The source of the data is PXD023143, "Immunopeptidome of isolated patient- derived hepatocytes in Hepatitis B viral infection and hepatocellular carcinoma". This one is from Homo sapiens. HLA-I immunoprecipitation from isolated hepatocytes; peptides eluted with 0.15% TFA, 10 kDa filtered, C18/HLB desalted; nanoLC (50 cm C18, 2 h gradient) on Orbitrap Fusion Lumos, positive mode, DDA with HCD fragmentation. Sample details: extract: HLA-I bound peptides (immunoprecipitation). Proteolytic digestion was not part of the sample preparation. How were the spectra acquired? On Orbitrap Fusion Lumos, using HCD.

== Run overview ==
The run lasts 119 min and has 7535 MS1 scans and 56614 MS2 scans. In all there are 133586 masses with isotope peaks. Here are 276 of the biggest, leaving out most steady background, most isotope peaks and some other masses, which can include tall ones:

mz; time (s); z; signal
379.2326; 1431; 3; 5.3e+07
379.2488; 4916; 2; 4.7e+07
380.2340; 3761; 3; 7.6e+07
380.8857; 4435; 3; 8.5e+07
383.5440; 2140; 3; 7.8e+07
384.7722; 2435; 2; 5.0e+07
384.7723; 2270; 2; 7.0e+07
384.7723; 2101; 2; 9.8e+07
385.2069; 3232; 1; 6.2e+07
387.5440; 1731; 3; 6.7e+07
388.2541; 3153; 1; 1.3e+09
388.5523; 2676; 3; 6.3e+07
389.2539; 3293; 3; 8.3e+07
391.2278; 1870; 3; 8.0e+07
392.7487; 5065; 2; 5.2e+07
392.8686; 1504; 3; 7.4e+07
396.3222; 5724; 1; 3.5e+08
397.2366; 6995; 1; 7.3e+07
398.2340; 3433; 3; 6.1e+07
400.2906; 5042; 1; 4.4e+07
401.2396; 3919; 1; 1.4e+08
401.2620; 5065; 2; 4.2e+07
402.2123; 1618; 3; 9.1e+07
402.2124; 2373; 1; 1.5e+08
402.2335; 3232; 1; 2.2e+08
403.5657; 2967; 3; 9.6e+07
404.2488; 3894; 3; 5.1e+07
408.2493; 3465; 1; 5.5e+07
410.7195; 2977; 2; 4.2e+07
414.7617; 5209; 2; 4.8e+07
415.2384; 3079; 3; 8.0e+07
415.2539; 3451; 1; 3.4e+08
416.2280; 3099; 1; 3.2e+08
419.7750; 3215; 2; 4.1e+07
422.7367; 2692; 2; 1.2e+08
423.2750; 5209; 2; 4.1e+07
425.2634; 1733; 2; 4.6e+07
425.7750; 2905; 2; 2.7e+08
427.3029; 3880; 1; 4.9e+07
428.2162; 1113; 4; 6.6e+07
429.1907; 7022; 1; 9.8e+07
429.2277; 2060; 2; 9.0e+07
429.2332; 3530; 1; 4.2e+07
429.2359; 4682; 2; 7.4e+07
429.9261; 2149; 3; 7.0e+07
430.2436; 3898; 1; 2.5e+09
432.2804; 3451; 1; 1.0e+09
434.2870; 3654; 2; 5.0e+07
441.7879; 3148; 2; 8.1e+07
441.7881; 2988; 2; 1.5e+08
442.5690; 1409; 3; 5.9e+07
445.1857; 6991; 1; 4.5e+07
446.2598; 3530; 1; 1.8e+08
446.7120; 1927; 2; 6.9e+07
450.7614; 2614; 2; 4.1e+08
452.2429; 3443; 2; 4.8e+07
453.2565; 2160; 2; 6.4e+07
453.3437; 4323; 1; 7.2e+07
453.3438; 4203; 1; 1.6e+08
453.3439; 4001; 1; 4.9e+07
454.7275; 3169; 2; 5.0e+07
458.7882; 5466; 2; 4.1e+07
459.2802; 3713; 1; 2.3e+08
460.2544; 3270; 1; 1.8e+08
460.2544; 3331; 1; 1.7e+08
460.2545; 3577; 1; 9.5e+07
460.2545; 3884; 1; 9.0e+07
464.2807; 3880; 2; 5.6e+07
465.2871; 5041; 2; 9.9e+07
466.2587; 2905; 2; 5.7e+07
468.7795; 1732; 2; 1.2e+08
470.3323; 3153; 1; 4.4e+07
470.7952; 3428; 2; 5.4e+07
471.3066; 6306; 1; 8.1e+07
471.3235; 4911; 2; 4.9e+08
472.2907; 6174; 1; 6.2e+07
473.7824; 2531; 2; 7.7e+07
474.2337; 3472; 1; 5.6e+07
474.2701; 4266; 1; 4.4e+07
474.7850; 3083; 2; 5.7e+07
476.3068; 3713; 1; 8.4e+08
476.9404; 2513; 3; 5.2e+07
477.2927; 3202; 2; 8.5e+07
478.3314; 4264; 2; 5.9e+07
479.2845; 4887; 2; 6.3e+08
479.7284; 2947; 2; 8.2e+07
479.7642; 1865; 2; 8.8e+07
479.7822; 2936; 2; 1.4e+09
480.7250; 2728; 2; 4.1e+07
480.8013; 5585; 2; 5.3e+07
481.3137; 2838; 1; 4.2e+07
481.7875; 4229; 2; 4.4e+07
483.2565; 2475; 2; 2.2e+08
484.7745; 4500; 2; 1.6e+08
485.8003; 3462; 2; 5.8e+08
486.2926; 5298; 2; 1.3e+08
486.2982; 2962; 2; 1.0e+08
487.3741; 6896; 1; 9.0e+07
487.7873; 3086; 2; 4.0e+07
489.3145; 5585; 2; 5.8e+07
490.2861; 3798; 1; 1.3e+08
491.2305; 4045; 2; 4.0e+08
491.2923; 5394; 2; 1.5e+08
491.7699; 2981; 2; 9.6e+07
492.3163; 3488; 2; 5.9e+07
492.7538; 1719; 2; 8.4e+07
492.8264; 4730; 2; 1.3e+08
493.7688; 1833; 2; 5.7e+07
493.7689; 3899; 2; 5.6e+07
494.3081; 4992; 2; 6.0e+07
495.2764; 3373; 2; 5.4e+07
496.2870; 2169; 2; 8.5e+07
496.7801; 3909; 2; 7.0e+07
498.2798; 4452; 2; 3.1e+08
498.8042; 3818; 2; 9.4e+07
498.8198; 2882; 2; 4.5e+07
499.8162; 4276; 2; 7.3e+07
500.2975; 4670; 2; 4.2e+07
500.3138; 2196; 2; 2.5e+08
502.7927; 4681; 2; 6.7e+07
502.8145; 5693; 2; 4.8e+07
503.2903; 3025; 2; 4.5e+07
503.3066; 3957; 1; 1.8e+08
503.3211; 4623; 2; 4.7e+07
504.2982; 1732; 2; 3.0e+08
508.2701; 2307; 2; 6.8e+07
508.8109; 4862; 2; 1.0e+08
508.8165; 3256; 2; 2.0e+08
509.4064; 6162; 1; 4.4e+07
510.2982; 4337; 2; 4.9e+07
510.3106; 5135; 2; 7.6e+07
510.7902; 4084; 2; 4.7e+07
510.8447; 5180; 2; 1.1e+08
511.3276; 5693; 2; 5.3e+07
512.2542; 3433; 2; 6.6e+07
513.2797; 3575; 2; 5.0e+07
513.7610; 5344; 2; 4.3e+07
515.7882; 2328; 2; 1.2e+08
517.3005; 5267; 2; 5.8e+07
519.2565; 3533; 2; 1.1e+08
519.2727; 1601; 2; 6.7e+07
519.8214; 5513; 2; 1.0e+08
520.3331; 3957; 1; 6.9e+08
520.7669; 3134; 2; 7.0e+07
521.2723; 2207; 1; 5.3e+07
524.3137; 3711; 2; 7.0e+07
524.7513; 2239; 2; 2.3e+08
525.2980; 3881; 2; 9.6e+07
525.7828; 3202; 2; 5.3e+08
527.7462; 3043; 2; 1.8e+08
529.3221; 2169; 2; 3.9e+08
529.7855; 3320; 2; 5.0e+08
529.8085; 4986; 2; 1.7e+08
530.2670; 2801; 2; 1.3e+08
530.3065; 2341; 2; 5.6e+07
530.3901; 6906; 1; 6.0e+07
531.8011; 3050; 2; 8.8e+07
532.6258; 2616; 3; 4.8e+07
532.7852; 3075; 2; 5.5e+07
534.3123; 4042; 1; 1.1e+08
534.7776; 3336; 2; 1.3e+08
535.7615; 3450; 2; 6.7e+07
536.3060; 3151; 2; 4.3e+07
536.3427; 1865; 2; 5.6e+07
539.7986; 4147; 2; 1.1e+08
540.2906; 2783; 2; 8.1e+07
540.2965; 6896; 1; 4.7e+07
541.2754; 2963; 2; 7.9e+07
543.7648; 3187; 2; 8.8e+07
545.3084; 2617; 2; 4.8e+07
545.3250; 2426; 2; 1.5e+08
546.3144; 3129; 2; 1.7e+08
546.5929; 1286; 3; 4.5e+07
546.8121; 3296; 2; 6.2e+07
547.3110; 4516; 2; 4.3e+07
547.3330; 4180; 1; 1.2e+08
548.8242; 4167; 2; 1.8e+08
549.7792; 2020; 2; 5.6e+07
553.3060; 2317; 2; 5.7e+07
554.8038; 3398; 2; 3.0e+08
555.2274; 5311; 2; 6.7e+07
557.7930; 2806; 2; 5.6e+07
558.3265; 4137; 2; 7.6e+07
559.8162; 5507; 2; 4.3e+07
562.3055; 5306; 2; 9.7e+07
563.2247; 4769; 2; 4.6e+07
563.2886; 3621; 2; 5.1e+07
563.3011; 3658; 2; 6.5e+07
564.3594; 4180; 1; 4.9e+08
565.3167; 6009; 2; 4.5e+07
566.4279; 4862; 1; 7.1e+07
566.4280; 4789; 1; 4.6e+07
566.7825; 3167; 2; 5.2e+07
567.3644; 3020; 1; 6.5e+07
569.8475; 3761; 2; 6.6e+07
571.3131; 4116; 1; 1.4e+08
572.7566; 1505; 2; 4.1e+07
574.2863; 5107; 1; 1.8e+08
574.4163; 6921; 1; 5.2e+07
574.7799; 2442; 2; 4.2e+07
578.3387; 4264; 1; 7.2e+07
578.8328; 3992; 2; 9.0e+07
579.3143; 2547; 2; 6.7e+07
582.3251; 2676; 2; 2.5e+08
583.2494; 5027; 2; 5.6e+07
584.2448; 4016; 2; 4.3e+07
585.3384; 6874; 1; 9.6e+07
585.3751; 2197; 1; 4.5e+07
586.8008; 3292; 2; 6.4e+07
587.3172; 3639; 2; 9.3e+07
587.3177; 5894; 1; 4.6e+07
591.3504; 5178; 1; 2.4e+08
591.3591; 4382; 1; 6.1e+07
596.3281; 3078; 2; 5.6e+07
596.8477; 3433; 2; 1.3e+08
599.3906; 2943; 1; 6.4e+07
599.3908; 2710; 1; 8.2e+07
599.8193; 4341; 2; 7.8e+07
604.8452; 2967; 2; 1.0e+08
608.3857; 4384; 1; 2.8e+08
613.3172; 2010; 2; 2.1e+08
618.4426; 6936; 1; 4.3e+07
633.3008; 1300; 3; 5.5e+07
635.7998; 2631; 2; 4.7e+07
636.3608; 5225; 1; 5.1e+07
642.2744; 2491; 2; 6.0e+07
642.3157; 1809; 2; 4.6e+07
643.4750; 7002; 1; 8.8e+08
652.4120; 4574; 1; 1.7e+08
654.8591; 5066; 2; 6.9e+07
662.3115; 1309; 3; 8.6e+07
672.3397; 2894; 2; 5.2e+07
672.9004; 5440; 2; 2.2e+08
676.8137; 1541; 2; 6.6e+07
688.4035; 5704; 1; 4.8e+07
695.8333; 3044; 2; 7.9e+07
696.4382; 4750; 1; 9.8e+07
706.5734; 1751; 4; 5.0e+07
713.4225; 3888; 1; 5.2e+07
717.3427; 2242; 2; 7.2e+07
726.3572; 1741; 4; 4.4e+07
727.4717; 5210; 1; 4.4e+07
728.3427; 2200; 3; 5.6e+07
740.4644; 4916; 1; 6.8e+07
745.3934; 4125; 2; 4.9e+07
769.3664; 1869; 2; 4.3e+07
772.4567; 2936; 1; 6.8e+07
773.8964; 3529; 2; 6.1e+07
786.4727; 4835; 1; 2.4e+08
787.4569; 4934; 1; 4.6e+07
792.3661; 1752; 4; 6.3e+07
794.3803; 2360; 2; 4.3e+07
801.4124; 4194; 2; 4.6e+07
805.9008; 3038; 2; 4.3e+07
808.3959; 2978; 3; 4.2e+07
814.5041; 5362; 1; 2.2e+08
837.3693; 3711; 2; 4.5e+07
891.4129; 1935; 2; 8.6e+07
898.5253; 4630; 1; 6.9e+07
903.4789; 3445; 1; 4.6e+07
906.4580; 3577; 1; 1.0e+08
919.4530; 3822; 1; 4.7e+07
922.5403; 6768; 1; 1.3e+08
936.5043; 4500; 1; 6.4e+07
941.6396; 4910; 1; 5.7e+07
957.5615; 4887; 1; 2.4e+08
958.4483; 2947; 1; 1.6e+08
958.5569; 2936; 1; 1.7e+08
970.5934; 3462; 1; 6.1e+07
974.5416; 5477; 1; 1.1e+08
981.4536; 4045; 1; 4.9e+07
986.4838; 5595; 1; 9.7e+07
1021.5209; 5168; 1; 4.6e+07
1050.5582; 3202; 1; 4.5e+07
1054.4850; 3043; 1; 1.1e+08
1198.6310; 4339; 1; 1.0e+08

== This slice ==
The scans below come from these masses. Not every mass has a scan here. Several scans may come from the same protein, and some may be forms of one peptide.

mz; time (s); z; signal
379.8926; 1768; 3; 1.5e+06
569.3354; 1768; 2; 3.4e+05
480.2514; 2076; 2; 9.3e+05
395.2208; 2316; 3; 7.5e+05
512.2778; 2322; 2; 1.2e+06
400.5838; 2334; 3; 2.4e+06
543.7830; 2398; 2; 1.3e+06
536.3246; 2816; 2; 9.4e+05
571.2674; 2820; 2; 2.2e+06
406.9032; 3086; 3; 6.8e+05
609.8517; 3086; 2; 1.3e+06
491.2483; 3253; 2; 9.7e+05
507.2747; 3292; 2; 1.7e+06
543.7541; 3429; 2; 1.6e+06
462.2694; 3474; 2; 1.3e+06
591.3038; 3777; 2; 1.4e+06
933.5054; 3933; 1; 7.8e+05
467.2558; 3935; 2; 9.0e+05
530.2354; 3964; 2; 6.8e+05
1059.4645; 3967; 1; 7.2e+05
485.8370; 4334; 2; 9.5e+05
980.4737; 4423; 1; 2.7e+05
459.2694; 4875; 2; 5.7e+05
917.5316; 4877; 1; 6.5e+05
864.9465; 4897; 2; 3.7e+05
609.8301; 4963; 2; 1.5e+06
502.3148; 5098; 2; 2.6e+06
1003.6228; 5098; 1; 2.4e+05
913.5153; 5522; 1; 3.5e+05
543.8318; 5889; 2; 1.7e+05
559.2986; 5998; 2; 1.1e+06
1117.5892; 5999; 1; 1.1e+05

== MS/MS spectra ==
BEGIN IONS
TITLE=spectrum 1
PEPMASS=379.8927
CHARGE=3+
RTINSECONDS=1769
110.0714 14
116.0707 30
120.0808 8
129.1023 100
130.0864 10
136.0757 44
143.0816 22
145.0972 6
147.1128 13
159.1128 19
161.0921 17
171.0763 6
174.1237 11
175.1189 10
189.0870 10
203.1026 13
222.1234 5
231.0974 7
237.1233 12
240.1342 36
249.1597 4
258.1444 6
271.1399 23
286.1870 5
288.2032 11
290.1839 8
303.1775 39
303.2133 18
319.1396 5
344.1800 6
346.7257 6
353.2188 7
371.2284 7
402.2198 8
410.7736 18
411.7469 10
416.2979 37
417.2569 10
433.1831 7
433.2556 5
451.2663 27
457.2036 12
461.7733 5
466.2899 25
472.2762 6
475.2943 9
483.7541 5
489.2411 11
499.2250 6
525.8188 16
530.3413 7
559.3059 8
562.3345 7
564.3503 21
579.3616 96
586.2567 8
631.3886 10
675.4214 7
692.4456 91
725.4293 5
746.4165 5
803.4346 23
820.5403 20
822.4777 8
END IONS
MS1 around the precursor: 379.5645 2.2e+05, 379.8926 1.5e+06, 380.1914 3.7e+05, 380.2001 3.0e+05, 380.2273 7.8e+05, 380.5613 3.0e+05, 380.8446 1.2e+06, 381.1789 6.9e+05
Best hit: STEKIYIRK
Probability correct: 0.99
Competing matches: none
Peaks accounted for: {"y1-H2O": 129.1023, "y4": 579.3616, "y5": 692.4456, "imm(Y)": 136.0757, "y3": 416.2979, "EK-H2O internal": 240.1342, "y7-H2O 2+": 466.2899, "y6": 820.5403, "y6 2+": 410.7736, "y2": 303.2133, "a2": 161.0921, "y8 2+": 525.8188, "TE-CO internal": 203.1026, "y1": 147.1128, "y1-NH3": 130.0864, "b2": 189.0870, "y7 2+": 475.2943, "b5": 559.3059, "y4 2+": 290.1839, "y4-NH3": 562.3345, "EKI internal": 371.2284, "TE internal": 231.0974, "EKI-H2O internal": 353.2188, "y5-NH3": 675.4214, "y5 2+": 346.7257, "b2-H2O": 171.0763, "TEKI internal": 472.2762, "EK internal": 258.1444, "YIR internal": 433.2556, "y2-NH3": 286.1870}

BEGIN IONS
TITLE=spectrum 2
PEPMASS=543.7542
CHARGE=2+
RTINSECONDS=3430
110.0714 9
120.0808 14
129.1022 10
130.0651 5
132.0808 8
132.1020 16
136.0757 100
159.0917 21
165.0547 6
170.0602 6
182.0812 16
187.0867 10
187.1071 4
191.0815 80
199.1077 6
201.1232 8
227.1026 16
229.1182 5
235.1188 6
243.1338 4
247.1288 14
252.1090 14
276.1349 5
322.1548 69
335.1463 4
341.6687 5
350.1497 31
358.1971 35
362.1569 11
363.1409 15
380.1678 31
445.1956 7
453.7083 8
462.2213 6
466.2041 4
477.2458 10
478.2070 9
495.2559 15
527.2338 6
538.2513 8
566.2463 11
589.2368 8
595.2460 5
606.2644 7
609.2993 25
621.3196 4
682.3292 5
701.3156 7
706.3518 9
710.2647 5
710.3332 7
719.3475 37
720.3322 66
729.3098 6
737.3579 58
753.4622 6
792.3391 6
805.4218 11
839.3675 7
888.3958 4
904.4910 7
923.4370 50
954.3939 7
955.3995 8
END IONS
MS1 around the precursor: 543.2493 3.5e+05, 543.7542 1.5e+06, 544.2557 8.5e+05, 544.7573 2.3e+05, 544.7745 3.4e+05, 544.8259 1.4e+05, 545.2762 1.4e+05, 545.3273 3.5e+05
Best hit: YWQNHPEL
Probability correct: 0.99
Competing matches: none
Peaks accounted for: {"imm(Y)": 136.0757, "a2": 322.1548, "y6-NH3": 720.3322, "y6": 737.3579, "y7": 923.4370, "y6-H2O": 719.3475, "y3": 358.1971, "b2": 350.1497, "QNH internal": 380.1678, "y5": 609.2993, "imm(W)": 159.0917, "y1": 132.1020, "PE internal": 227.1026, "y4": 495.2559, "NH internal": 252.1090, "WQNH internal": 566.2463, "y4-H2O": 477.2458, "b3": 478.2070, "imm(H)": 110.0714, "b7": 955.3995, "y7-NH3 2+": 453.7083, "a5": 701.3156, "HP internal": 235.1188, "b5": 729.3098, "y7 2+": 462.2213, "PE-CO internal": 199.1077, "y2-H2O": 243.1338}

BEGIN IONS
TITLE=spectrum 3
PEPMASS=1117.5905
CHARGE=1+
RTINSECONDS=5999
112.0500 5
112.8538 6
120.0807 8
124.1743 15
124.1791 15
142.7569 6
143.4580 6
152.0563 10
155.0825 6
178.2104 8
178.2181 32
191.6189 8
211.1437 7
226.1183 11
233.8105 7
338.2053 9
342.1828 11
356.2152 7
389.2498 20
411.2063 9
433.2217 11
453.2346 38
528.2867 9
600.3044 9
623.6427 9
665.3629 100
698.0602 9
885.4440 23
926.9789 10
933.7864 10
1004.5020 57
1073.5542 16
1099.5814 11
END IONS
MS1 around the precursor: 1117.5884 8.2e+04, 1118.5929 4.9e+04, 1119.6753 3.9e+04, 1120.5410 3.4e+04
Best hit: [Gln->pyro-Glu]-QLLDFERTL
Probability correct: 0.99
Competing matches: none
Peaks accounted for: {"y5": 665.3629, "b4": 453.2346, "b7": 885.4440, "y3": 389.2498, "FER internal": 433.2217, "precursor-H2O": 1099.5814, "b3": 338.2053, "b5": 600.3044, "imm(F)": 120.0807}

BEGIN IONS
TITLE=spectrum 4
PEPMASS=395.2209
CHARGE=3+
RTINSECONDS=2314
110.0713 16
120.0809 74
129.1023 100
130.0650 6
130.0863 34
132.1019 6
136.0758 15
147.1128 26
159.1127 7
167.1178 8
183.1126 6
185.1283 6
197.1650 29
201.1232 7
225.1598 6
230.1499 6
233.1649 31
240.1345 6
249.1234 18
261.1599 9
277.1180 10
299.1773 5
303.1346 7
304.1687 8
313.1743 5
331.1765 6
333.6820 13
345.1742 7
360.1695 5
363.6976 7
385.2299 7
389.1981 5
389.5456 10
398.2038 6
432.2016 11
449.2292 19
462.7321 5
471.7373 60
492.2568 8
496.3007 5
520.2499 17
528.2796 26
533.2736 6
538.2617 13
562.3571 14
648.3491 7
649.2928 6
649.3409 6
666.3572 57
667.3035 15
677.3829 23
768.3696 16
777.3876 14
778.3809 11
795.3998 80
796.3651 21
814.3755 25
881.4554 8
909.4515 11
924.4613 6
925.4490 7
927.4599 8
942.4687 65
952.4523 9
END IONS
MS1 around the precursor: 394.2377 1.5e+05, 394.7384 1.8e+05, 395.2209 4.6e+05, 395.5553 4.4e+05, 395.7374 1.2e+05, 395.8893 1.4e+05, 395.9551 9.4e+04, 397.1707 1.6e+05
Best hit: KIFESRFEK
Probability correct: 0.99
Competing matches: none
Peaks accounted for: {"y1-H2O": 129.1023, "y6": 795.3998, "imm(F)": 120.0809, "y7": 942.4687, "y7 2+": 471.7373, "y5": 666.3572, "y1-NH3": 130.0863, "IF-CO internal": 233.1649, "y1": 147.1128, "y8 2+": 528.2796, "FE-CO internal": 249.1234, "FESR internal": 520.2499, "y6-H2O": 777.3876, "y5 2+": 333.6820, "y6-NH3": 778.3809, "precursor-NH3 3+": 389.5456, "FE internal": 277.1180, "IF internal": 261.1599, "y7-NH3": 925.4490, "y5-H2O": 648.3491, "b2-NH3": 225.1598, "y6 2+": 398.2038, "y7-H2O": 924.4613, "y7-H2O 2+": 462.7321, "y6-H2O 2+": 389.1981}

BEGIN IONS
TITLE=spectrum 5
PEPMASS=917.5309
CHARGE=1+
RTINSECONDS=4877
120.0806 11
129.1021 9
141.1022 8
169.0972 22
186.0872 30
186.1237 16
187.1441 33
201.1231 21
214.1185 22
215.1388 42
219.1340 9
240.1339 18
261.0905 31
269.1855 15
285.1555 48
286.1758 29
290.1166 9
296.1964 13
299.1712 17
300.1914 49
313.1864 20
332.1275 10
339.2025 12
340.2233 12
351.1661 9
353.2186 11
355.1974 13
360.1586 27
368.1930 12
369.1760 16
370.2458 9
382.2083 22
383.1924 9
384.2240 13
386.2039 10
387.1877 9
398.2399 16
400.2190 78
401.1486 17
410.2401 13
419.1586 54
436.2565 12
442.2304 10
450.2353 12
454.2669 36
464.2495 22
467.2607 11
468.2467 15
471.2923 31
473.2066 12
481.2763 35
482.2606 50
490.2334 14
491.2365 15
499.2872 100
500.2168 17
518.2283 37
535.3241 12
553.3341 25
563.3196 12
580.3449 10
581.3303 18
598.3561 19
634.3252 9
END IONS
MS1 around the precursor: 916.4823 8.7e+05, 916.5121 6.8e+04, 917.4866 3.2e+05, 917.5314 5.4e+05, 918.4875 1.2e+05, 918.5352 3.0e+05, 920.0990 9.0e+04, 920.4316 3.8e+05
Best hit: TLANVVTSL
Probability correct: 0.99
Competing matches: none
Peaks accounted for: {"b5": 499.2872, "b4": 400.2190, "b5-NH3": 482.2606, "VVT internal": 300.1914, "ANV internal": 285.1555, "b2": 215.1388, "b5-H2O": 481.2763, "a2": 187.1441, "a5": 471.2923, "b3": 286.1758, "b4-H2O": 382.2083, "y2-H2O": 201.1231, "NVV internal": 313.1864, "b6": 598.3561, "b6-NH3": 581.3303, "LAN internal": 299.1712, "LANV internal": 398.2399, "ANVV internal": 384.2240, "b6-H2O": 580.3449, "b4-NH3": 383.1924, "y2": 219.1340}

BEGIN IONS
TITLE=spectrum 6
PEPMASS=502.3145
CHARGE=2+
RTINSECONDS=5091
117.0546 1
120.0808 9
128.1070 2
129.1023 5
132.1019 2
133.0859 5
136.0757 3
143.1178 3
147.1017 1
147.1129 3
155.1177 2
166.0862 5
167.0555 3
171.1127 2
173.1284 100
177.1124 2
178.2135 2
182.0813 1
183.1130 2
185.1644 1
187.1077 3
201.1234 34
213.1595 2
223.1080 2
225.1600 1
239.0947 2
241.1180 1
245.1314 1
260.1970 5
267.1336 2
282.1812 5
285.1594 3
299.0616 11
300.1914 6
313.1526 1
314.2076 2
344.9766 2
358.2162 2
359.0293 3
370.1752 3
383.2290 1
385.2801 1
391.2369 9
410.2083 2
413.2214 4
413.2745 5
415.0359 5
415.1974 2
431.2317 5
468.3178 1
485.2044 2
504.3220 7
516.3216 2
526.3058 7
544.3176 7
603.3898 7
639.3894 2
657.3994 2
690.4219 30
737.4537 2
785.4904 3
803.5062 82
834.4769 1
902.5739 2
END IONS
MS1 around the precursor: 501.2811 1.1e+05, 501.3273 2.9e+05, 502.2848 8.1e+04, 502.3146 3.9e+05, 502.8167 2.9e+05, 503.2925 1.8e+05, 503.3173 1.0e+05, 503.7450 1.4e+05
Best hit: TVLSVLMLK
Probability correct: 0.99
Competing matches: none
Peaks accounted for: {"a2": 173.1284, "y7": 803.5062, "b2": 201.1234, "y6": 690.4219, "y3": 391.2369, "y5": 603.3898, "y4": 504.3220, "VLS internal": 300.1914, "y1-H2O": 129.1023, "VLS-H2O internal": 282.1812, "LSVL internal": 413.2745, "SVLM internal": 431.2317, "y2": 260.1970, "SV internal": 187.1077, "y7-H2O": 785.4904, "y1": 147.1129, "b3": 314.2076, "LML internal": 358.2162, "VL internal": 213.1595, "y8": 902.5739, "b2-H2O": 183.1130, "LM internal": 245.1314, "VL-CO internal": 185.1644, "b4-H2O": 383.2290}

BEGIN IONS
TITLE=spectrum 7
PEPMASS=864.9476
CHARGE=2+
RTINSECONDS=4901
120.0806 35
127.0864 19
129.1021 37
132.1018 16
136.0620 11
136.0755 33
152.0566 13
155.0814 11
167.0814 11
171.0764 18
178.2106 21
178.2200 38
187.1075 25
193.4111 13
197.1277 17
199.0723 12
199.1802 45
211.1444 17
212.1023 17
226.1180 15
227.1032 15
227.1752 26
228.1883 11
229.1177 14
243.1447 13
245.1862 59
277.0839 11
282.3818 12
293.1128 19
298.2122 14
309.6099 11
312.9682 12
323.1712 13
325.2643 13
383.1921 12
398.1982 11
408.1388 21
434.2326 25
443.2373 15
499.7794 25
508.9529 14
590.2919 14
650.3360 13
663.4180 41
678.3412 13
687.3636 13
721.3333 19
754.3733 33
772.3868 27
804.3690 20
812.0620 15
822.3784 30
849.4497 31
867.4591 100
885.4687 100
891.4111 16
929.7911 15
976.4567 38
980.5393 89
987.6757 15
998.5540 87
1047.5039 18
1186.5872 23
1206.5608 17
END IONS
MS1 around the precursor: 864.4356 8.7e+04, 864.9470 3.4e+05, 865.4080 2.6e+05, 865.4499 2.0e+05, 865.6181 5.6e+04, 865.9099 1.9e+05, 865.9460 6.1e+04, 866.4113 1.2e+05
Best hit: unknown

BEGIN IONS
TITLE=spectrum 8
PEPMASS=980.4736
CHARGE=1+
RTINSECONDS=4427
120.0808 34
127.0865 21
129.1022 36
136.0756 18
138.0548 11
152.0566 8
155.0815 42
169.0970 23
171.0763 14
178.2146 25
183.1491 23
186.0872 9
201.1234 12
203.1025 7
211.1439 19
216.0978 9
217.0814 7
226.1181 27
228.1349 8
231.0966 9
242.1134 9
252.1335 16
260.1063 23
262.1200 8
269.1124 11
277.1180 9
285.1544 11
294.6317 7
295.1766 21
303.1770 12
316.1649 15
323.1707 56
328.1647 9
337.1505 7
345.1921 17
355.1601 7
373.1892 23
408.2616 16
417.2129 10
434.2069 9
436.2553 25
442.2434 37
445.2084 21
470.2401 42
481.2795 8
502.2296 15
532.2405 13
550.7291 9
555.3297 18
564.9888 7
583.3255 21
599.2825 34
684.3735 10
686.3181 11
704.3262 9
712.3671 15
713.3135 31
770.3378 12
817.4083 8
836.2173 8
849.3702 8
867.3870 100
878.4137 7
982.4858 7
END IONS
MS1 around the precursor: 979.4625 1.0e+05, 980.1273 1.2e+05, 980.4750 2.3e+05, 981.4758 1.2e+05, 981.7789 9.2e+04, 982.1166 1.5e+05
Best hit: LPGPAFESY
Probability correct: 0.99
Competing matches: none
Peaks accounted for: {"y8": 867.3870, "PGPA internal": 323.1707, "PGPAF internal": 470.2401, "PGPAFE internal": 599.2825, "imm(F)": 120.0808, "y6": 713.3135, "GPA internal": 226.1181, "b5": 436.2553, "a2": 183.1491, "GPAF internal": 373.1892, "b6": 583.3255, "PAFE internal": 445.2084, "b2": 211.1439, "a6": 555.3297, "imm(Y)": 136.0756, "a5": 408.2616, "PGP internal": 252.1335, "PAF internal": 316.1649, "b7": 712.3671, "PAFES internal": 532.2405, "y7": 770.3378, "y2": 269.1124, "a7": 684.3735, "y8-H2O": 849.3702}

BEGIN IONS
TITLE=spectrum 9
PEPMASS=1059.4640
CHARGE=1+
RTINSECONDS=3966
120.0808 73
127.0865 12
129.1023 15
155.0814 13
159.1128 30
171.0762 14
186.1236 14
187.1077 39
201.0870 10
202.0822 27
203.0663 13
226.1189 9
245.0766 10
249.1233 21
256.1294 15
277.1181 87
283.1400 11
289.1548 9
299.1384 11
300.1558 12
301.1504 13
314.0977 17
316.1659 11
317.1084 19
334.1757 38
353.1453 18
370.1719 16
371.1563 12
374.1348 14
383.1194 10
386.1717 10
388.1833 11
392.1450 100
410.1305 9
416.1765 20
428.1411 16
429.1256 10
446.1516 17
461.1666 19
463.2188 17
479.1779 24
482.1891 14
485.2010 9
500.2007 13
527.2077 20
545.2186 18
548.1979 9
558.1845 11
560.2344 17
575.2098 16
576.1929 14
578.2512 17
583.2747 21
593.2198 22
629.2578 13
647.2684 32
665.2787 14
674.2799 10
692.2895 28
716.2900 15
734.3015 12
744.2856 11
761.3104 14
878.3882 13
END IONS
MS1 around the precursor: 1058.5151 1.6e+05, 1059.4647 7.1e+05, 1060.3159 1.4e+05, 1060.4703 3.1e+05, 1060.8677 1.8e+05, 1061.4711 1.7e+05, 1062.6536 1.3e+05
Best hit: SVFEDSNVY
Probability correct: 0.99
Competing matches: none
Peaks accounted for: {"FED internal": 392.1450, "imm(F)": 120.0808, "b2": 187.1077, "b3": 334.1757, "b6-H2O": 647.2684, "a2": 159.1128, "FEDS internal": 479.1779, "DSNV internal": 416.1765, "DSN internal": 317.1084, "b4": 463.2188, "EDSN internal": 446.1516, "b5-H2O": 560.2344, "b5": 578.2512, "FED-H2O internal": 374.1348, "b7-H2O": 761.3104, "b6": 665.2787, "SNV internal": 301.1504, "b8": 878.3882, "SNV-H2O internal": 283.1400}

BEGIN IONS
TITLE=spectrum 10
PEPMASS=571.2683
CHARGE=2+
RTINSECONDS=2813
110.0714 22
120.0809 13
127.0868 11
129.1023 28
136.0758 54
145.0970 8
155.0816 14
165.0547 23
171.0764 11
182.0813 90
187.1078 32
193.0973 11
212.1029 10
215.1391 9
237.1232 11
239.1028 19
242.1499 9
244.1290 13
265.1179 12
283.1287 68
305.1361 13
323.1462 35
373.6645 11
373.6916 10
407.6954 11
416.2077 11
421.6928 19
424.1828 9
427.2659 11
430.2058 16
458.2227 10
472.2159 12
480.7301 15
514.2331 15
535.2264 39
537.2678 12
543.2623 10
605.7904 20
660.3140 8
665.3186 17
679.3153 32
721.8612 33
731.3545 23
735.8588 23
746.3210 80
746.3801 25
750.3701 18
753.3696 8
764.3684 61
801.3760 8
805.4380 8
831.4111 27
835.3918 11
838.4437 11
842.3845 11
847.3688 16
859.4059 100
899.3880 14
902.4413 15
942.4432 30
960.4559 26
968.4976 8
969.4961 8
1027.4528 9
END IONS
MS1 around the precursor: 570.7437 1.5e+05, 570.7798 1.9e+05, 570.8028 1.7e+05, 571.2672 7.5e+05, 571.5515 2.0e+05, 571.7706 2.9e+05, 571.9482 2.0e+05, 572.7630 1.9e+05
Best hit: GQHPDPNLTY
Probability correct: 0.99
Competing matches: none
Peaks accounted for: {"b8": 859.4059, "y1": 182.0813, "b7": 746.3210, "y2": 283.1287, "imm(Y)": 136.0758, "b5": 535.2264, "b3": 323.1462, "b9-H2O": 942.4432, "a8": 831.4111, "b9": 960.4559, "imm(H)": 110.0714, "b8-NH3 2+": 421.6928, "b8 2+": 430.2058, "b9 2+": 480.7301, "b3-H2O": 305.1361, "PDPNL internal": 537.2678, "y2-H2O": 265.1179, "b9-NH3 2+": 472.2159, "b8-NH3": 842.3845, "b7 2+": 373.6645, "PN internal": 212.1029, "PDPN internal": 424.1828, "LT internal": 215.1391, "y7-H2O": 801.3760}

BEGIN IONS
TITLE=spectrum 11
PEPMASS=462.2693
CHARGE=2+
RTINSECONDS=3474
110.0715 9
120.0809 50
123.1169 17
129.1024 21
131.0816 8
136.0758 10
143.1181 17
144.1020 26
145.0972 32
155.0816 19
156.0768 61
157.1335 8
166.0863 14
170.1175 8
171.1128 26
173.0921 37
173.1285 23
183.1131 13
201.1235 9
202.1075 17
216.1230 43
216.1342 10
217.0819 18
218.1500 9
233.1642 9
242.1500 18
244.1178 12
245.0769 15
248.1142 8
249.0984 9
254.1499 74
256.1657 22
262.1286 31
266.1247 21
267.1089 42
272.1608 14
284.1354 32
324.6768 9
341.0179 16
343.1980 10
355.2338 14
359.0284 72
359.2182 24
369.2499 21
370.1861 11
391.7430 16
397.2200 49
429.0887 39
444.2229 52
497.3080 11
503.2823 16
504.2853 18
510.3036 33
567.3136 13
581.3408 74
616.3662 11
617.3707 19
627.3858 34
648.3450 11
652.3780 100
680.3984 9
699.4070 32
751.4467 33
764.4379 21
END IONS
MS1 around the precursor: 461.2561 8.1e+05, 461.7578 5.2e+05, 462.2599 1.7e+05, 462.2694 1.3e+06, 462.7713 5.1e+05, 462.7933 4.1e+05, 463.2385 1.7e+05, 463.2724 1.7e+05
Best hit: ATVAAILQH
Probability correct: 0.99
Competing matches: none
Peaks accounted for: {"y6": 652.3780, "y5": 581.3408, "b3-H2O": 254.1499, "y1": 156.0768, "y3": 397.2200, "y2-NH3": 267.1089, "b2": 173.0921, "y4": 510.3036, "y7": 751.4467, "a2": 145.0972, "y2": 284.1354, "AAI internal": 256.1657, "y2-H2O": 266.1247, "AAIL internal": 369.2499, "b2-H2O": 155.0816, "VAA internal": 242.1500, "ILQ internal": 355.2338, "b3": 272.1608, "b4": 343.1980, "imm(H)": 110.0715}

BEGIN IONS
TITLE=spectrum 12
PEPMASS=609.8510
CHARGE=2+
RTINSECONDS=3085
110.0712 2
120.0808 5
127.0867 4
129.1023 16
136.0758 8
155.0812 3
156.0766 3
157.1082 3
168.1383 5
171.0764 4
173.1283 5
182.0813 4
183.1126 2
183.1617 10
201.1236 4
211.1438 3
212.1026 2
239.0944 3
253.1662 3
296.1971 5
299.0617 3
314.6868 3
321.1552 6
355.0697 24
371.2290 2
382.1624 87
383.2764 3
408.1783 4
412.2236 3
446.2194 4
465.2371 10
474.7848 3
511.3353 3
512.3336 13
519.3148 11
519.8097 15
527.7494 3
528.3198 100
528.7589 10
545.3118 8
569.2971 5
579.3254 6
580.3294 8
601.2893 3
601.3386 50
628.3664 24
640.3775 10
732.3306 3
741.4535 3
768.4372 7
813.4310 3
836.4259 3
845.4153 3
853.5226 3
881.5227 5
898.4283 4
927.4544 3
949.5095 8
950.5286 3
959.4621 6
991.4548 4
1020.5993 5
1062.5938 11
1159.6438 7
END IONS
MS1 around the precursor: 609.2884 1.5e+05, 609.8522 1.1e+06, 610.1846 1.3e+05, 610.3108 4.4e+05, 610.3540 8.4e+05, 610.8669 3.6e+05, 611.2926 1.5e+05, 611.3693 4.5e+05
Best hit: RLIQEQLRY
Probability correct: 0.85
Competing matches: RLLQEQLRY - 0.15
I/L variants: identical fragment masses.
Peaks accounted for under the best match: {"precursor-NH3 2+": 601.3386, "b8 2+": 519.3148, "y8": 1062.5938, "b5": 640.3775, "imm(Y)": 136.0758, "y7": 949.5095, "b6": 768.4372, "y4": 579.3254, "y2-NH3": 321.1552, "b7": 881.5227, "b8-NH3": 1020.5993, "y1": 182.0813, "b2-NH3": 253.1662, "y6": 836.4259, "b4": 511.3353, "a7": 853.5226, "b3": 383.2764}

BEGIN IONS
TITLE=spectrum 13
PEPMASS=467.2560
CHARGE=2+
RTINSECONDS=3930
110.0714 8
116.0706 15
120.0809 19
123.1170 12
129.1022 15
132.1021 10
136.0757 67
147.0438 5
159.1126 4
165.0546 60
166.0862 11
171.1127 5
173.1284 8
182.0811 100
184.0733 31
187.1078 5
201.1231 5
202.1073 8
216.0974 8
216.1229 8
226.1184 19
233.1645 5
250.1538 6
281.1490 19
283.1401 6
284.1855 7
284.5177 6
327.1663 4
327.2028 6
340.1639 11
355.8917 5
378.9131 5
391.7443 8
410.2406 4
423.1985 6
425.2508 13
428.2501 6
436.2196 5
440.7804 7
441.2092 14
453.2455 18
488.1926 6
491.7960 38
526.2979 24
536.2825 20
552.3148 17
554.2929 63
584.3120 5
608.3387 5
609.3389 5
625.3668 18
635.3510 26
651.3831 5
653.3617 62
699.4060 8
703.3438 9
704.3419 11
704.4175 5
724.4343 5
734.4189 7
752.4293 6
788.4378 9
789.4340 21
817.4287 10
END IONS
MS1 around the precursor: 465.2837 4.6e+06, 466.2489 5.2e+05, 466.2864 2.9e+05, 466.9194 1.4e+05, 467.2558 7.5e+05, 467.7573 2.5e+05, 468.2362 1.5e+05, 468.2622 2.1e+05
Best hit: TPQGGIVVY
Probability correct: 0.99
Competing matches: none
Peaks accounted for: {"y1": 182.0811, "imm(Y)": 136.0757, "b6": 554.2929, "b7": 653.3617, "b7-H2O": 635.3510, "a6": 526.2979, "b6-H2O": 536.2825, "PQ internal": 226.1184, "y2": 281.1490, "a7": 625.3668, "PQGGI internal": 453.2455, "PQGGIV internal": 552.3148, "b5": 441.2092, "PQGG internal": 340.1639, "b8-H2O": 734.4189, "b8": 752.4293, "b5-H2O": 423.1985, "PQG internal": 283.1401, "GGIV internal": 327.2028, "a8": 724.4343, "a2": 171.1127, "b3": 327.1663}

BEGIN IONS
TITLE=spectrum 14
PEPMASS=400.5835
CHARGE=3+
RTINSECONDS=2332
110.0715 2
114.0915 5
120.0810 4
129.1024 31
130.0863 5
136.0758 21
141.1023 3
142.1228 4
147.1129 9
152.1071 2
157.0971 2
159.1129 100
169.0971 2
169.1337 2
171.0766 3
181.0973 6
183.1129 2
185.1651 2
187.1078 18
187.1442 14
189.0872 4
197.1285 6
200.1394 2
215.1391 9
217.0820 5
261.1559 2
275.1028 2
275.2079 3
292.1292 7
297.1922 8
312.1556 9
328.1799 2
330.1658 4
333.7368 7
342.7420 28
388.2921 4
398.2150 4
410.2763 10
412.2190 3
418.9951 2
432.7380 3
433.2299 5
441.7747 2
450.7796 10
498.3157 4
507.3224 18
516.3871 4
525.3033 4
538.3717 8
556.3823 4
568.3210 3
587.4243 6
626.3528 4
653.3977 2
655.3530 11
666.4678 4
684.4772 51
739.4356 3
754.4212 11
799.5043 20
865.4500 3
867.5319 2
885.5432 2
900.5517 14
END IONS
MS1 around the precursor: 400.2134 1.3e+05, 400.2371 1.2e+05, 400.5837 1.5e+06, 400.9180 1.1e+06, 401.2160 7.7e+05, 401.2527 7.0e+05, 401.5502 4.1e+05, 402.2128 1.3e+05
Best hit: SVLTDPAKLKK
Probability correct: 0.99
Competing matches: none
Peaks accounted for: {"a2": 159.1129, "y6": 684.4772, "y1-H2O": 129.1024, "y6 2+": 342.7420, "y7": 799.5043, "y9 2+": 507.3224, "b2": 187.1078, "y8": 900.5517, "LT-CO internal": 187.1442, "y8 2+": 450.7796, "PAKL internal": 410.2763, "y1": 147.1129, "LT internal": 215.1391, "LTD-H2O internal": 312.1556, "PAKLK internal": 538.3717, "PAK internal": 297.1922, "LT-H2O internal": 197.1285, "y5": 587.4243, "y1-NH3": 130.0863, "TD internal": 217.0820, "b8-NH3 2+": 398.2150, "y3": 388.2921, "y4": 516.3871, "y9-H2O 2+": 498.3157, "TD-CO internal": 189.0872, "LTD internal": 330.1658, "y2": 275.2079, "DPAK internal": 412.2190, "AK internal": 200.1394, "b2-H2O": 169.0971, "y8-H2O 2+": 441.7747}

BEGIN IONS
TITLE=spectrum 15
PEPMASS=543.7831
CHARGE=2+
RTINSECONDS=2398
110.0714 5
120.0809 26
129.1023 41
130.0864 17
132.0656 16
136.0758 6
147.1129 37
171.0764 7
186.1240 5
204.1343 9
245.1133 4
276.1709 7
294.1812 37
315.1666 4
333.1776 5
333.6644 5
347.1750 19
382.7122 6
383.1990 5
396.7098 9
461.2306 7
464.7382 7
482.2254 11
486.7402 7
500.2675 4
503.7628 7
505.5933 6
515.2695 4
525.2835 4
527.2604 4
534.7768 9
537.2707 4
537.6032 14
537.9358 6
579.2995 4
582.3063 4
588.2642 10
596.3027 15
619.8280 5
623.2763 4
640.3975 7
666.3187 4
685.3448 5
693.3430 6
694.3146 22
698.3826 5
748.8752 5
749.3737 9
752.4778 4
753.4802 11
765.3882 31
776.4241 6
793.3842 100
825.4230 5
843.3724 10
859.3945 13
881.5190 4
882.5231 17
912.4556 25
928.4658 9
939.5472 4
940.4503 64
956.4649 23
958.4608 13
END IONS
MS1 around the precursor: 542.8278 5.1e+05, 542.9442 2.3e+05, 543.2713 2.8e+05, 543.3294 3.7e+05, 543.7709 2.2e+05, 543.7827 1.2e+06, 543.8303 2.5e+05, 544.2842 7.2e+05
Best hit: SSYREAVFK
Probability correct: 0.99
Competing matches: none
Peaks accounted for: {"b7": 793.3842, "b8": 940.4503, "y1-H2O": 129.1023, "y1": 147.1129, "y2": 294.1812, "a7": 765.3882, "imm(F)": 120.0809, "a8": 912.4556, "b6": 694.3146, "y1-NH3": 130.0864, "precursor-H2O 2+": 534.7768, "y2-H2O": 276.1709, "imm(Y)": 136.0758, "b5": 623.2763, "a6": 666.3187, "y8 2+": 500.2675}

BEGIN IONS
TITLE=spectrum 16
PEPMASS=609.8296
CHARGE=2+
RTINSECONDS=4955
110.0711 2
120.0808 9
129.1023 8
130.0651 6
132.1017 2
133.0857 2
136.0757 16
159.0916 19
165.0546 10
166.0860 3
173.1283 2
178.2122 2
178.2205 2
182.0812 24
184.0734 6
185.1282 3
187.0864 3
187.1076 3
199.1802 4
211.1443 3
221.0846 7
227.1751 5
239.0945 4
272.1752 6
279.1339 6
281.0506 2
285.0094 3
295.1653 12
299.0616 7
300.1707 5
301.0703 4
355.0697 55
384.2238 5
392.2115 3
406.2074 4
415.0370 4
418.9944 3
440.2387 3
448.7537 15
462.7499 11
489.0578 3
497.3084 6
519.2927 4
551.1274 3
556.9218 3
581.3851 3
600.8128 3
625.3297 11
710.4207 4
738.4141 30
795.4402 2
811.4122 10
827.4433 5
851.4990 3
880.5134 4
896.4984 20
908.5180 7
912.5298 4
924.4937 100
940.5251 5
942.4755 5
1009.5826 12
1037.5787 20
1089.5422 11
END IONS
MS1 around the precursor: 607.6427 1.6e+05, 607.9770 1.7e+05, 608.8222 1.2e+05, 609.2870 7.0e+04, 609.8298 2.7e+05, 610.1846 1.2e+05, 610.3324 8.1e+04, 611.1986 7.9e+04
Best hit: LPREELWIY
Probability correct: 0.99
Competing matches: none
Peaks accounted for: {"b7": 924.4937, "b6": 738.4141, "y1": 182.0812, "b8": 1037.5787, "a7": 896.4984, "imm(W)": 159.0916, "imm(Y)": 136.0757, "y2": 295.1653, "a8": 1009.5826, "b5": 625.3297, "b7 2+": 462.7499, "PREELW internal": 811.4122, "LW-CO internal": 272.1752, "LW internal": 300.1707, "b8 2+": 519.2927, "a6": 710.4207, "b2": 211.1443}

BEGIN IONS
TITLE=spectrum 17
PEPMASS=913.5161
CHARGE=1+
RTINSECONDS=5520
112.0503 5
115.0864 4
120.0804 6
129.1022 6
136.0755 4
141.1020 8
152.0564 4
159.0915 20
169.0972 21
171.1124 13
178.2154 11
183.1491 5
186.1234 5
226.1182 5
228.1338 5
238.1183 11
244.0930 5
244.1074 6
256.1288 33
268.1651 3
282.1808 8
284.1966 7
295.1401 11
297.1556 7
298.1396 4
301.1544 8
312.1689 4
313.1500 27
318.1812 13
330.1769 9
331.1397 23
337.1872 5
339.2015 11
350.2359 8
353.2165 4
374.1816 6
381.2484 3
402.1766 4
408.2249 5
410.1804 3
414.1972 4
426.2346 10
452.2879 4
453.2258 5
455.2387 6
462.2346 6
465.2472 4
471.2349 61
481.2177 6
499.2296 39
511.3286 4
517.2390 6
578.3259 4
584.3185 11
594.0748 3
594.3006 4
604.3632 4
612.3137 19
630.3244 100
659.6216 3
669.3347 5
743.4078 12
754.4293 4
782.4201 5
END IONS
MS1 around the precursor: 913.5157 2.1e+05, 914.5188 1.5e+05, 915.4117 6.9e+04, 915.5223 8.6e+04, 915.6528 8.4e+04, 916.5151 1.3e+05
Best hit: VALPASGWL
Probability correct: 0.95
Competing matches: none
Peaks accounted for: {"y6": 630.3244, "PASGW internal": 499.2296, "PAS internal": 256.1288, "PASG internal": 313.1500, "SGW internal": 331.1397, "imm(W)": 159.0915, "y6-H2O": 612.3137, "y2": 318.1812, "b2": 171.1124, "y7": 743.4078, "PAS-H2O internal": 238.1183, "ALP internal": 282.1808, "b3": 284.1966, "y4": 462.2346, "b8": 782.4201, "a8": 754.4293, "ALPA internal": 353.2165, "b5": 452.2879, "b7-H2O": 578.3259, "ASGW internal": 402.1766, "b4": 381.2484}

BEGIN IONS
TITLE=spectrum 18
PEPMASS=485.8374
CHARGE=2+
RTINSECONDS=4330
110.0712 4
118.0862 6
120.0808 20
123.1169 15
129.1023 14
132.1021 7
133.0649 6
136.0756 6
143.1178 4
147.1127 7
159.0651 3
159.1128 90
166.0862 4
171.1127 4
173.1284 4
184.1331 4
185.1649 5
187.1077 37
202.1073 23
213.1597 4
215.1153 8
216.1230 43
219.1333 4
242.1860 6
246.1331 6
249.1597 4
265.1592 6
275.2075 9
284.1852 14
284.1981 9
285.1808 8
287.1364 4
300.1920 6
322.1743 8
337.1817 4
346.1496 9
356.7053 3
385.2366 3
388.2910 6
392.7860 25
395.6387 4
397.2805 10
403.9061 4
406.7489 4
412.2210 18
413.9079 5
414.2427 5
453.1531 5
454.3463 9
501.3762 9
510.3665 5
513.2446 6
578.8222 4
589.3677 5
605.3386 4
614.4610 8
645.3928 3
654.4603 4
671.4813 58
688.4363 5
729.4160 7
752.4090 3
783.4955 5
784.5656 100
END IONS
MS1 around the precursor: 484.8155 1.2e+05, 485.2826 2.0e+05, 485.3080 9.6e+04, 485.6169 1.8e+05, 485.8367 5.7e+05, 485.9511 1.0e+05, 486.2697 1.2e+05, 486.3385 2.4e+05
Best hit: SVLGLLLKK
Probability correct: 0.99
Competing matches: none
Peaks accounted for: {"y7": 784.5656, "a2": 159.1128, "y6": 671.4813, "b2": 187.1077, "y7 2+": 392.7860, "y1-H2O": 129.1023, "LGLL internal": 397.2805, "y2": 275.2075, "LGL internal": 284.1981, "y4": 501.3762, "y5": 614.4610, "y1": 147.1127, "y3": 388.2910, "b3": 300.1920, "LK internal": 242.1860, "VL-CO internal": 185.1649, "y6-NH3": 654.4603, "VL internal": 213.1597, "LG-CO internal": 143.1178, "LG internal": 171.1127}

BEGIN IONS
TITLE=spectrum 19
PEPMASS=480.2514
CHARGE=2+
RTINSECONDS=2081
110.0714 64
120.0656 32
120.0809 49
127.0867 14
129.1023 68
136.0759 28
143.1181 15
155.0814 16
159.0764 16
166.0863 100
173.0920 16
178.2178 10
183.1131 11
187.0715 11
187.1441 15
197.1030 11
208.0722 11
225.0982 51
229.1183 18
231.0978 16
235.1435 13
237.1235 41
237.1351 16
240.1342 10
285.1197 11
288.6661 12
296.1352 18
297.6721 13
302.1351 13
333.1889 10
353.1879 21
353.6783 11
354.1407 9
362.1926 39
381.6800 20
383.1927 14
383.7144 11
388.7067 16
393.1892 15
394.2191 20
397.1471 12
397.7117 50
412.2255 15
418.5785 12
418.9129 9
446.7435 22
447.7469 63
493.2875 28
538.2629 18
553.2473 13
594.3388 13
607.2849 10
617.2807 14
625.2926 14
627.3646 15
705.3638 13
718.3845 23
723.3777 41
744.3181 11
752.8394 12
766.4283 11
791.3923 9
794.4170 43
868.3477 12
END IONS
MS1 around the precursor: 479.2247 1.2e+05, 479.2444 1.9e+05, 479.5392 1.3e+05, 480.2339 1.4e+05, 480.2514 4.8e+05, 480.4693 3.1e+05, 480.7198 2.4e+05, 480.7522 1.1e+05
Best hit: KQHVTEAF
Probability correct: 0.99
Competing matches: none
Peaks accounted for: {"y1": 166.0863, "imm(H)": 110.0714, "b7 2+": 397.7117, "imm(F)": 120.0809, "b7": 794.4170, "y2": 237.1235, "b6": 723.3777, "b6 2+": 362.1926, "b4": 493.2875, "b6-H2O 2+": 353.1879, "b3": 394.2191, "TE internal": 231.0978, "b7-H2O 2+": 388.7067, "HV internal": 237.1351, "b5": 594.3388, "TEA internal": 302.1351, "b6-H2O": 705.3638, "b5 2+": 297.6721, "b5-H2O 2+": 288.6661, "b6-NH3 2+": 353.6783, "b2-NH3": 240.1342}

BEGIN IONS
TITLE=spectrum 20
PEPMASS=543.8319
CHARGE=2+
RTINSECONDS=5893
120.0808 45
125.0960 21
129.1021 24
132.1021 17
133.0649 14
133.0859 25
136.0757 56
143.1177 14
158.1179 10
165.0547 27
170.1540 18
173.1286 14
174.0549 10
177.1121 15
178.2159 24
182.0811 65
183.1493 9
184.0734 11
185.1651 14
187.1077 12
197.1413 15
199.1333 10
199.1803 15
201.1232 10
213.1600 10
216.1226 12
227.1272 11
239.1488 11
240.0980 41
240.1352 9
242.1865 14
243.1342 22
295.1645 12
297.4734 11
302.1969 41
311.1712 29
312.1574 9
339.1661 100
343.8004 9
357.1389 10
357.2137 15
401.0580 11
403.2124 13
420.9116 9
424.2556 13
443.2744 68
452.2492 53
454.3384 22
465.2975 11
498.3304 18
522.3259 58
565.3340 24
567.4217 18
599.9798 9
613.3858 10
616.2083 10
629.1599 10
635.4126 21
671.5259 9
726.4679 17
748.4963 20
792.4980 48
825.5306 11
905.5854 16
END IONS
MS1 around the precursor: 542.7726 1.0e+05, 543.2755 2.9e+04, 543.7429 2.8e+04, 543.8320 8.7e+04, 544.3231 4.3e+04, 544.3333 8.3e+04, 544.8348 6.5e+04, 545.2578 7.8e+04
Best hit: [Gln->pyro-Glu]-QQVLLKVLY
Probability correct: 0.99
Competing matches: none
Peaks accounted for: {"b3": 339.1661, "y1": 182.0811, "y4": 522.3259, "imm(Y)": 136.0757, "b4": 452.2492, "b7": 792.4980, "b2": 240.0980, "a3": 311.1712, "b5": 565.3340, "VLLK internal": 454.3384, "y5": 635.4126, "y6": 748.4963, "b8": 905.5854, "a4": 424.2556, "y2": 295.1645}

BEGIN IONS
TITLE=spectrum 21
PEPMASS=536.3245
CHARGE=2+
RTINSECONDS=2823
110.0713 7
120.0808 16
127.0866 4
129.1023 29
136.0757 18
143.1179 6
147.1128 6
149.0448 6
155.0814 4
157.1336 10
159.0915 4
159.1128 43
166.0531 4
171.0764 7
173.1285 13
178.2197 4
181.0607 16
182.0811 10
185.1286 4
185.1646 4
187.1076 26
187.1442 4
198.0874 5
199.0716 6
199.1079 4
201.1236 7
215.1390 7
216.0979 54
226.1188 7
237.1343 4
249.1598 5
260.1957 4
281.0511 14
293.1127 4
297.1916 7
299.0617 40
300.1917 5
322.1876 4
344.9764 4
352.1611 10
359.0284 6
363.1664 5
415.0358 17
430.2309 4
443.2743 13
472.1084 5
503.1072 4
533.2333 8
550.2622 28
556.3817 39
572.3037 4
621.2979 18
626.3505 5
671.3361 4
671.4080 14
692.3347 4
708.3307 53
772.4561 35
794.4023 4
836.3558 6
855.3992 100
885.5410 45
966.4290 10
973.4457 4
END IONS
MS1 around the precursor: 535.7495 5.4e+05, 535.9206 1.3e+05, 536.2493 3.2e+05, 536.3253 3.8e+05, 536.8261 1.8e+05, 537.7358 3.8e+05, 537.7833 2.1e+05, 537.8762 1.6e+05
Compared with scan 14, this peptide measures about 128.09 Da lighter. Recurring here: scan 14's b2 and y1. Moved by the same mass, divided by the ion's charge: scan 14's y3 to 260.1957 (y2 here), y6 to 556.3817 (y5 here), y7 to 671.4080 (y6 here), y8 to 772.4561 (y7 here), y9 2+ to 443.2743 (y8 2+ here).
Best hit: SVLTDPAKLK
Probability correct: 0.99
Competing matches: none
Peaks accounted for: {"y8": 885.5410, "a2": 159.1128, "y5": 556.3817, "y7": 772.4561, "y1-H2O": 129.1023, "b2": 187.1076, "y6": 671.4080, "y8 2+": 443.2743, "PAK internal": 297.1916, "y1": 147.1128, "b3": 300.1917, "y2": 260.1957}

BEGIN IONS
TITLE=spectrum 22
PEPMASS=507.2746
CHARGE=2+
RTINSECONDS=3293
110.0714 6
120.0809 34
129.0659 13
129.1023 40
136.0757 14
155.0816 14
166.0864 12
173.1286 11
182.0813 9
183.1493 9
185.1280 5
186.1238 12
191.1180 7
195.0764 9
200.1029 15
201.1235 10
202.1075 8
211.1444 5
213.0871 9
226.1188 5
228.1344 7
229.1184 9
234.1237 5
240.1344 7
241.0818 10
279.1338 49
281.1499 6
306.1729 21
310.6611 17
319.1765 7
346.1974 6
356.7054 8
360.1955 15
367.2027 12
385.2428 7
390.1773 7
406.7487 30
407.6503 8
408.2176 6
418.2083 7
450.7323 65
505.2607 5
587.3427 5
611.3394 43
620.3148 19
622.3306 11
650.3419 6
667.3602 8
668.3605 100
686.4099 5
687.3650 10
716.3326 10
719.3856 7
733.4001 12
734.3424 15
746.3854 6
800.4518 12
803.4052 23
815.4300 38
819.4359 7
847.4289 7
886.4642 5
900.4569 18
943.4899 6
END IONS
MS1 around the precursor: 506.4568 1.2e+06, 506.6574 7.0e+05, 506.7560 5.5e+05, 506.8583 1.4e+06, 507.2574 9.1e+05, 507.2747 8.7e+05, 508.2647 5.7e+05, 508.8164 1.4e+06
Best hit: LPGSIQHVY
Probability correct: 0.99
Competing matches: none
Peaks accounted for: {"y8 2+": 450.7323, "y7": 803.4052, "PGSIQH internal": 620.3148, "y8": 900.4569, "imm(Y)": 136.0757, "b7 2+": 367.2027, "b7": 733.4001, "y1": 182.0813, "a2": 183.1493, "y3": 418.2083, "y6": 746.3854, "y2": 281.1499, "imm(H)": 110.0714, "b2": 211.1444}

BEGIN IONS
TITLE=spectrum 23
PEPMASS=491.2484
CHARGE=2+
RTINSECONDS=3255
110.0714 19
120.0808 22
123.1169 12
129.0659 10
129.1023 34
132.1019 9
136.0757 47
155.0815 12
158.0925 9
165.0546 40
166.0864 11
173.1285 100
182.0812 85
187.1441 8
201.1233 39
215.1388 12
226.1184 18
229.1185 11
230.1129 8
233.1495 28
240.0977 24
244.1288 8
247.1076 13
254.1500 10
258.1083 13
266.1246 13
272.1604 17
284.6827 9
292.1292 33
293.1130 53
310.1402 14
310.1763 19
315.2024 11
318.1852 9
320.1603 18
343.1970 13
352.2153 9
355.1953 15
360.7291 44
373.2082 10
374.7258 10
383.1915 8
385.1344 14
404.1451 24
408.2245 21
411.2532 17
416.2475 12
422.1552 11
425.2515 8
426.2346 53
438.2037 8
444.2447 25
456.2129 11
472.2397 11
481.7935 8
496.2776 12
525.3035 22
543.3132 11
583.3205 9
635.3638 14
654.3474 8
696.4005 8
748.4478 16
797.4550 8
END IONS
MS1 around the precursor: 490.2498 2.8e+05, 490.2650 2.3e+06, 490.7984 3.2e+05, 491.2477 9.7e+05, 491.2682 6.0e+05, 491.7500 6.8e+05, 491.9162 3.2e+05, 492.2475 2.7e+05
Best hit: TVATAVEQY
Probability correct: 0.99
Competing matches: none
Peaks accounted for: {"a2": 173.1285, "y1": 182.0812, "y2-NH3": 293.1130, "b5-H2O": 426.2346, "imm(Y)": 136.0757, "b2": 201.1233, "y2-H2O": 292.1292, "b5": 444.2447, "EQ-H2O internal": 240.0977, "b6-H2O": 525.3035, "ATA-H2O internal": 226.1184, "b3": 272.1604, "b4-H2O": 355.1953, "y2": 310.1402, "VATA internal": 343.1970, "EQ internal": 258.1083, "a5": 416.2475, "b6": 543.3132, "y3-NH3": 422.1552, "VE internal": 229.1185, "b3-H2O": 254.1500, "b4": 373.2082, "EQ-CO internal": 230.1129, "ATA internal": 244.1288, "b7-H2O": 654.3474}

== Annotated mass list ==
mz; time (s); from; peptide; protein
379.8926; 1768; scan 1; STEKIYIRK; NR2C2 (or a close relative)
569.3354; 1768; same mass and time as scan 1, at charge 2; STEKIYIRK; NR2C2 (or a close relative)
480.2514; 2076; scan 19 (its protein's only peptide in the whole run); KQHVTEAF; PHGDH (rests on one peptide)
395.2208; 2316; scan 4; KIFESRFEK; UTP20
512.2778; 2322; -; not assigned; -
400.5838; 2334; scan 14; SVLTDPAKLKK; KDM3A
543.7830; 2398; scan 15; SSYREAVFK; UBL7
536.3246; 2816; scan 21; SVLTDPAKLK; KDM3A
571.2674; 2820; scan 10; GQHPDPNLTY; PGM5
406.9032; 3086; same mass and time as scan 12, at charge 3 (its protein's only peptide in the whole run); RLIQEQLRY; AMOTL1 (or a close relative) (rests on one peptide)
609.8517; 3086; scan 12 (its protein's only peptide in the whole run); RLIQEQLRY; AMOTL1 (or a close relative) (rests on one peptide)
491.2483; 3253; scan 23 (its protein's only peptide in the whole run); TVATAVEQY; TMEM59 (rests on one peptide)
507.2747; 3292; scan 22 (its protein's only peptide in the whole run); LPGSIQHVY; TBC1D22A (rests on one peptide)
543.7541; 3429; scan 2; YWQNHPEL; CPSF3
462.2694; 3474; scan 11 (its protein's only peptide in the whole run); ATVAAILQH; JRKL (rests on one peptide)
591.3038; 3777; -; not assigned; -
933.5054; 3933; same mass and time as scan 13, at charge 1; TPQGGIVVY; KLHDC4
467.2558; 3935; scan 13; TPQGGIVVY; KLHDC4
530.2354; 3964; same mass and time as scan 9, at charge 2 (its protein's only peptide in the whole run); SVFEDSNVY; SMYD2 (rests on one peptide)
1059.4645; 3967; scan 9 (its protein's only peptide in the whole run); SVFEDSNVY; SMYD2 (rests on one peptide)
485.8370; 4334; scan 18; SVLGLLLKK; DUSP6
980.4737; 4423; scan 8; LPGPAFESY; KLHDC2
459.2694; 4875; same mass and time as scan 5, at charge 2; TLANVVTSL; NR2C2 (or a close relative)
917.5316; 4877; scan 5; TLANVVTSL; NR2C2 (or a close relative)
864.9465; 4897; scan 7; not assigned; -
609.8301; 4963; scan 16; LPREELWIY; KLHDC2
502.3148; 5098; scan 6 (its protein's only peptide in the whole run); TVLSVLMLK; GFRA2 (rests on one peptide)
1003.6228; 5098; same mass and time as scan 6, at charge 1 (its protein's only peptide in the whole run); TVLSVLMLK; GFRA2 (rests on one peptide)
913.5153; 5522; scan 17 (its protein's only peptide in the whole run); VALPASGWL; GINM1 (rests on one peptide)
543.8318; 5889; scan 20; [Gln->pyro-Glu]-QQVLLKVLY; IPO7
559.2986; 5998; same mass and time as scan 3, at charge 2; [Gln->pyro-Glu]-QLLDFERTL; DUSP6 (or a close relative)
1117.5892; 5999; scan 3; [Gln->pyro-Glu]-QLLDFERTL; DUSP6 (or a close relative)

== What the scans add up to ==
- Scans 1 and 5: 2 peptides of Nuclear receptor subfamily 2 group C member 2 (NR2C2, P49116). These scans cover residues 207-215 and 276-284 of its 596 residues. Each could also come from a close relative.
- Scans 3 and 18: 2 peptides of Dual specificity protein phosphatase 6 (DUSP6, Q16828). These scans cover residues 113-121 and 339-347 of its 381 residues. 1 of the peptides could also come from a close relative.
- Scans 8 and 16: 2 peptides of Kelch domain-containing protein 2 (KLHDC2, Q9Y2U9). These scans cover residues 13-21 and 63-71 of its 406 residues.
- Scans 14 and 21: 2 peptides of Lysine-specific demethylase 3A (KDM3A, Q9Y4C1). These scans cover residues 512-522 of its 1321 residues.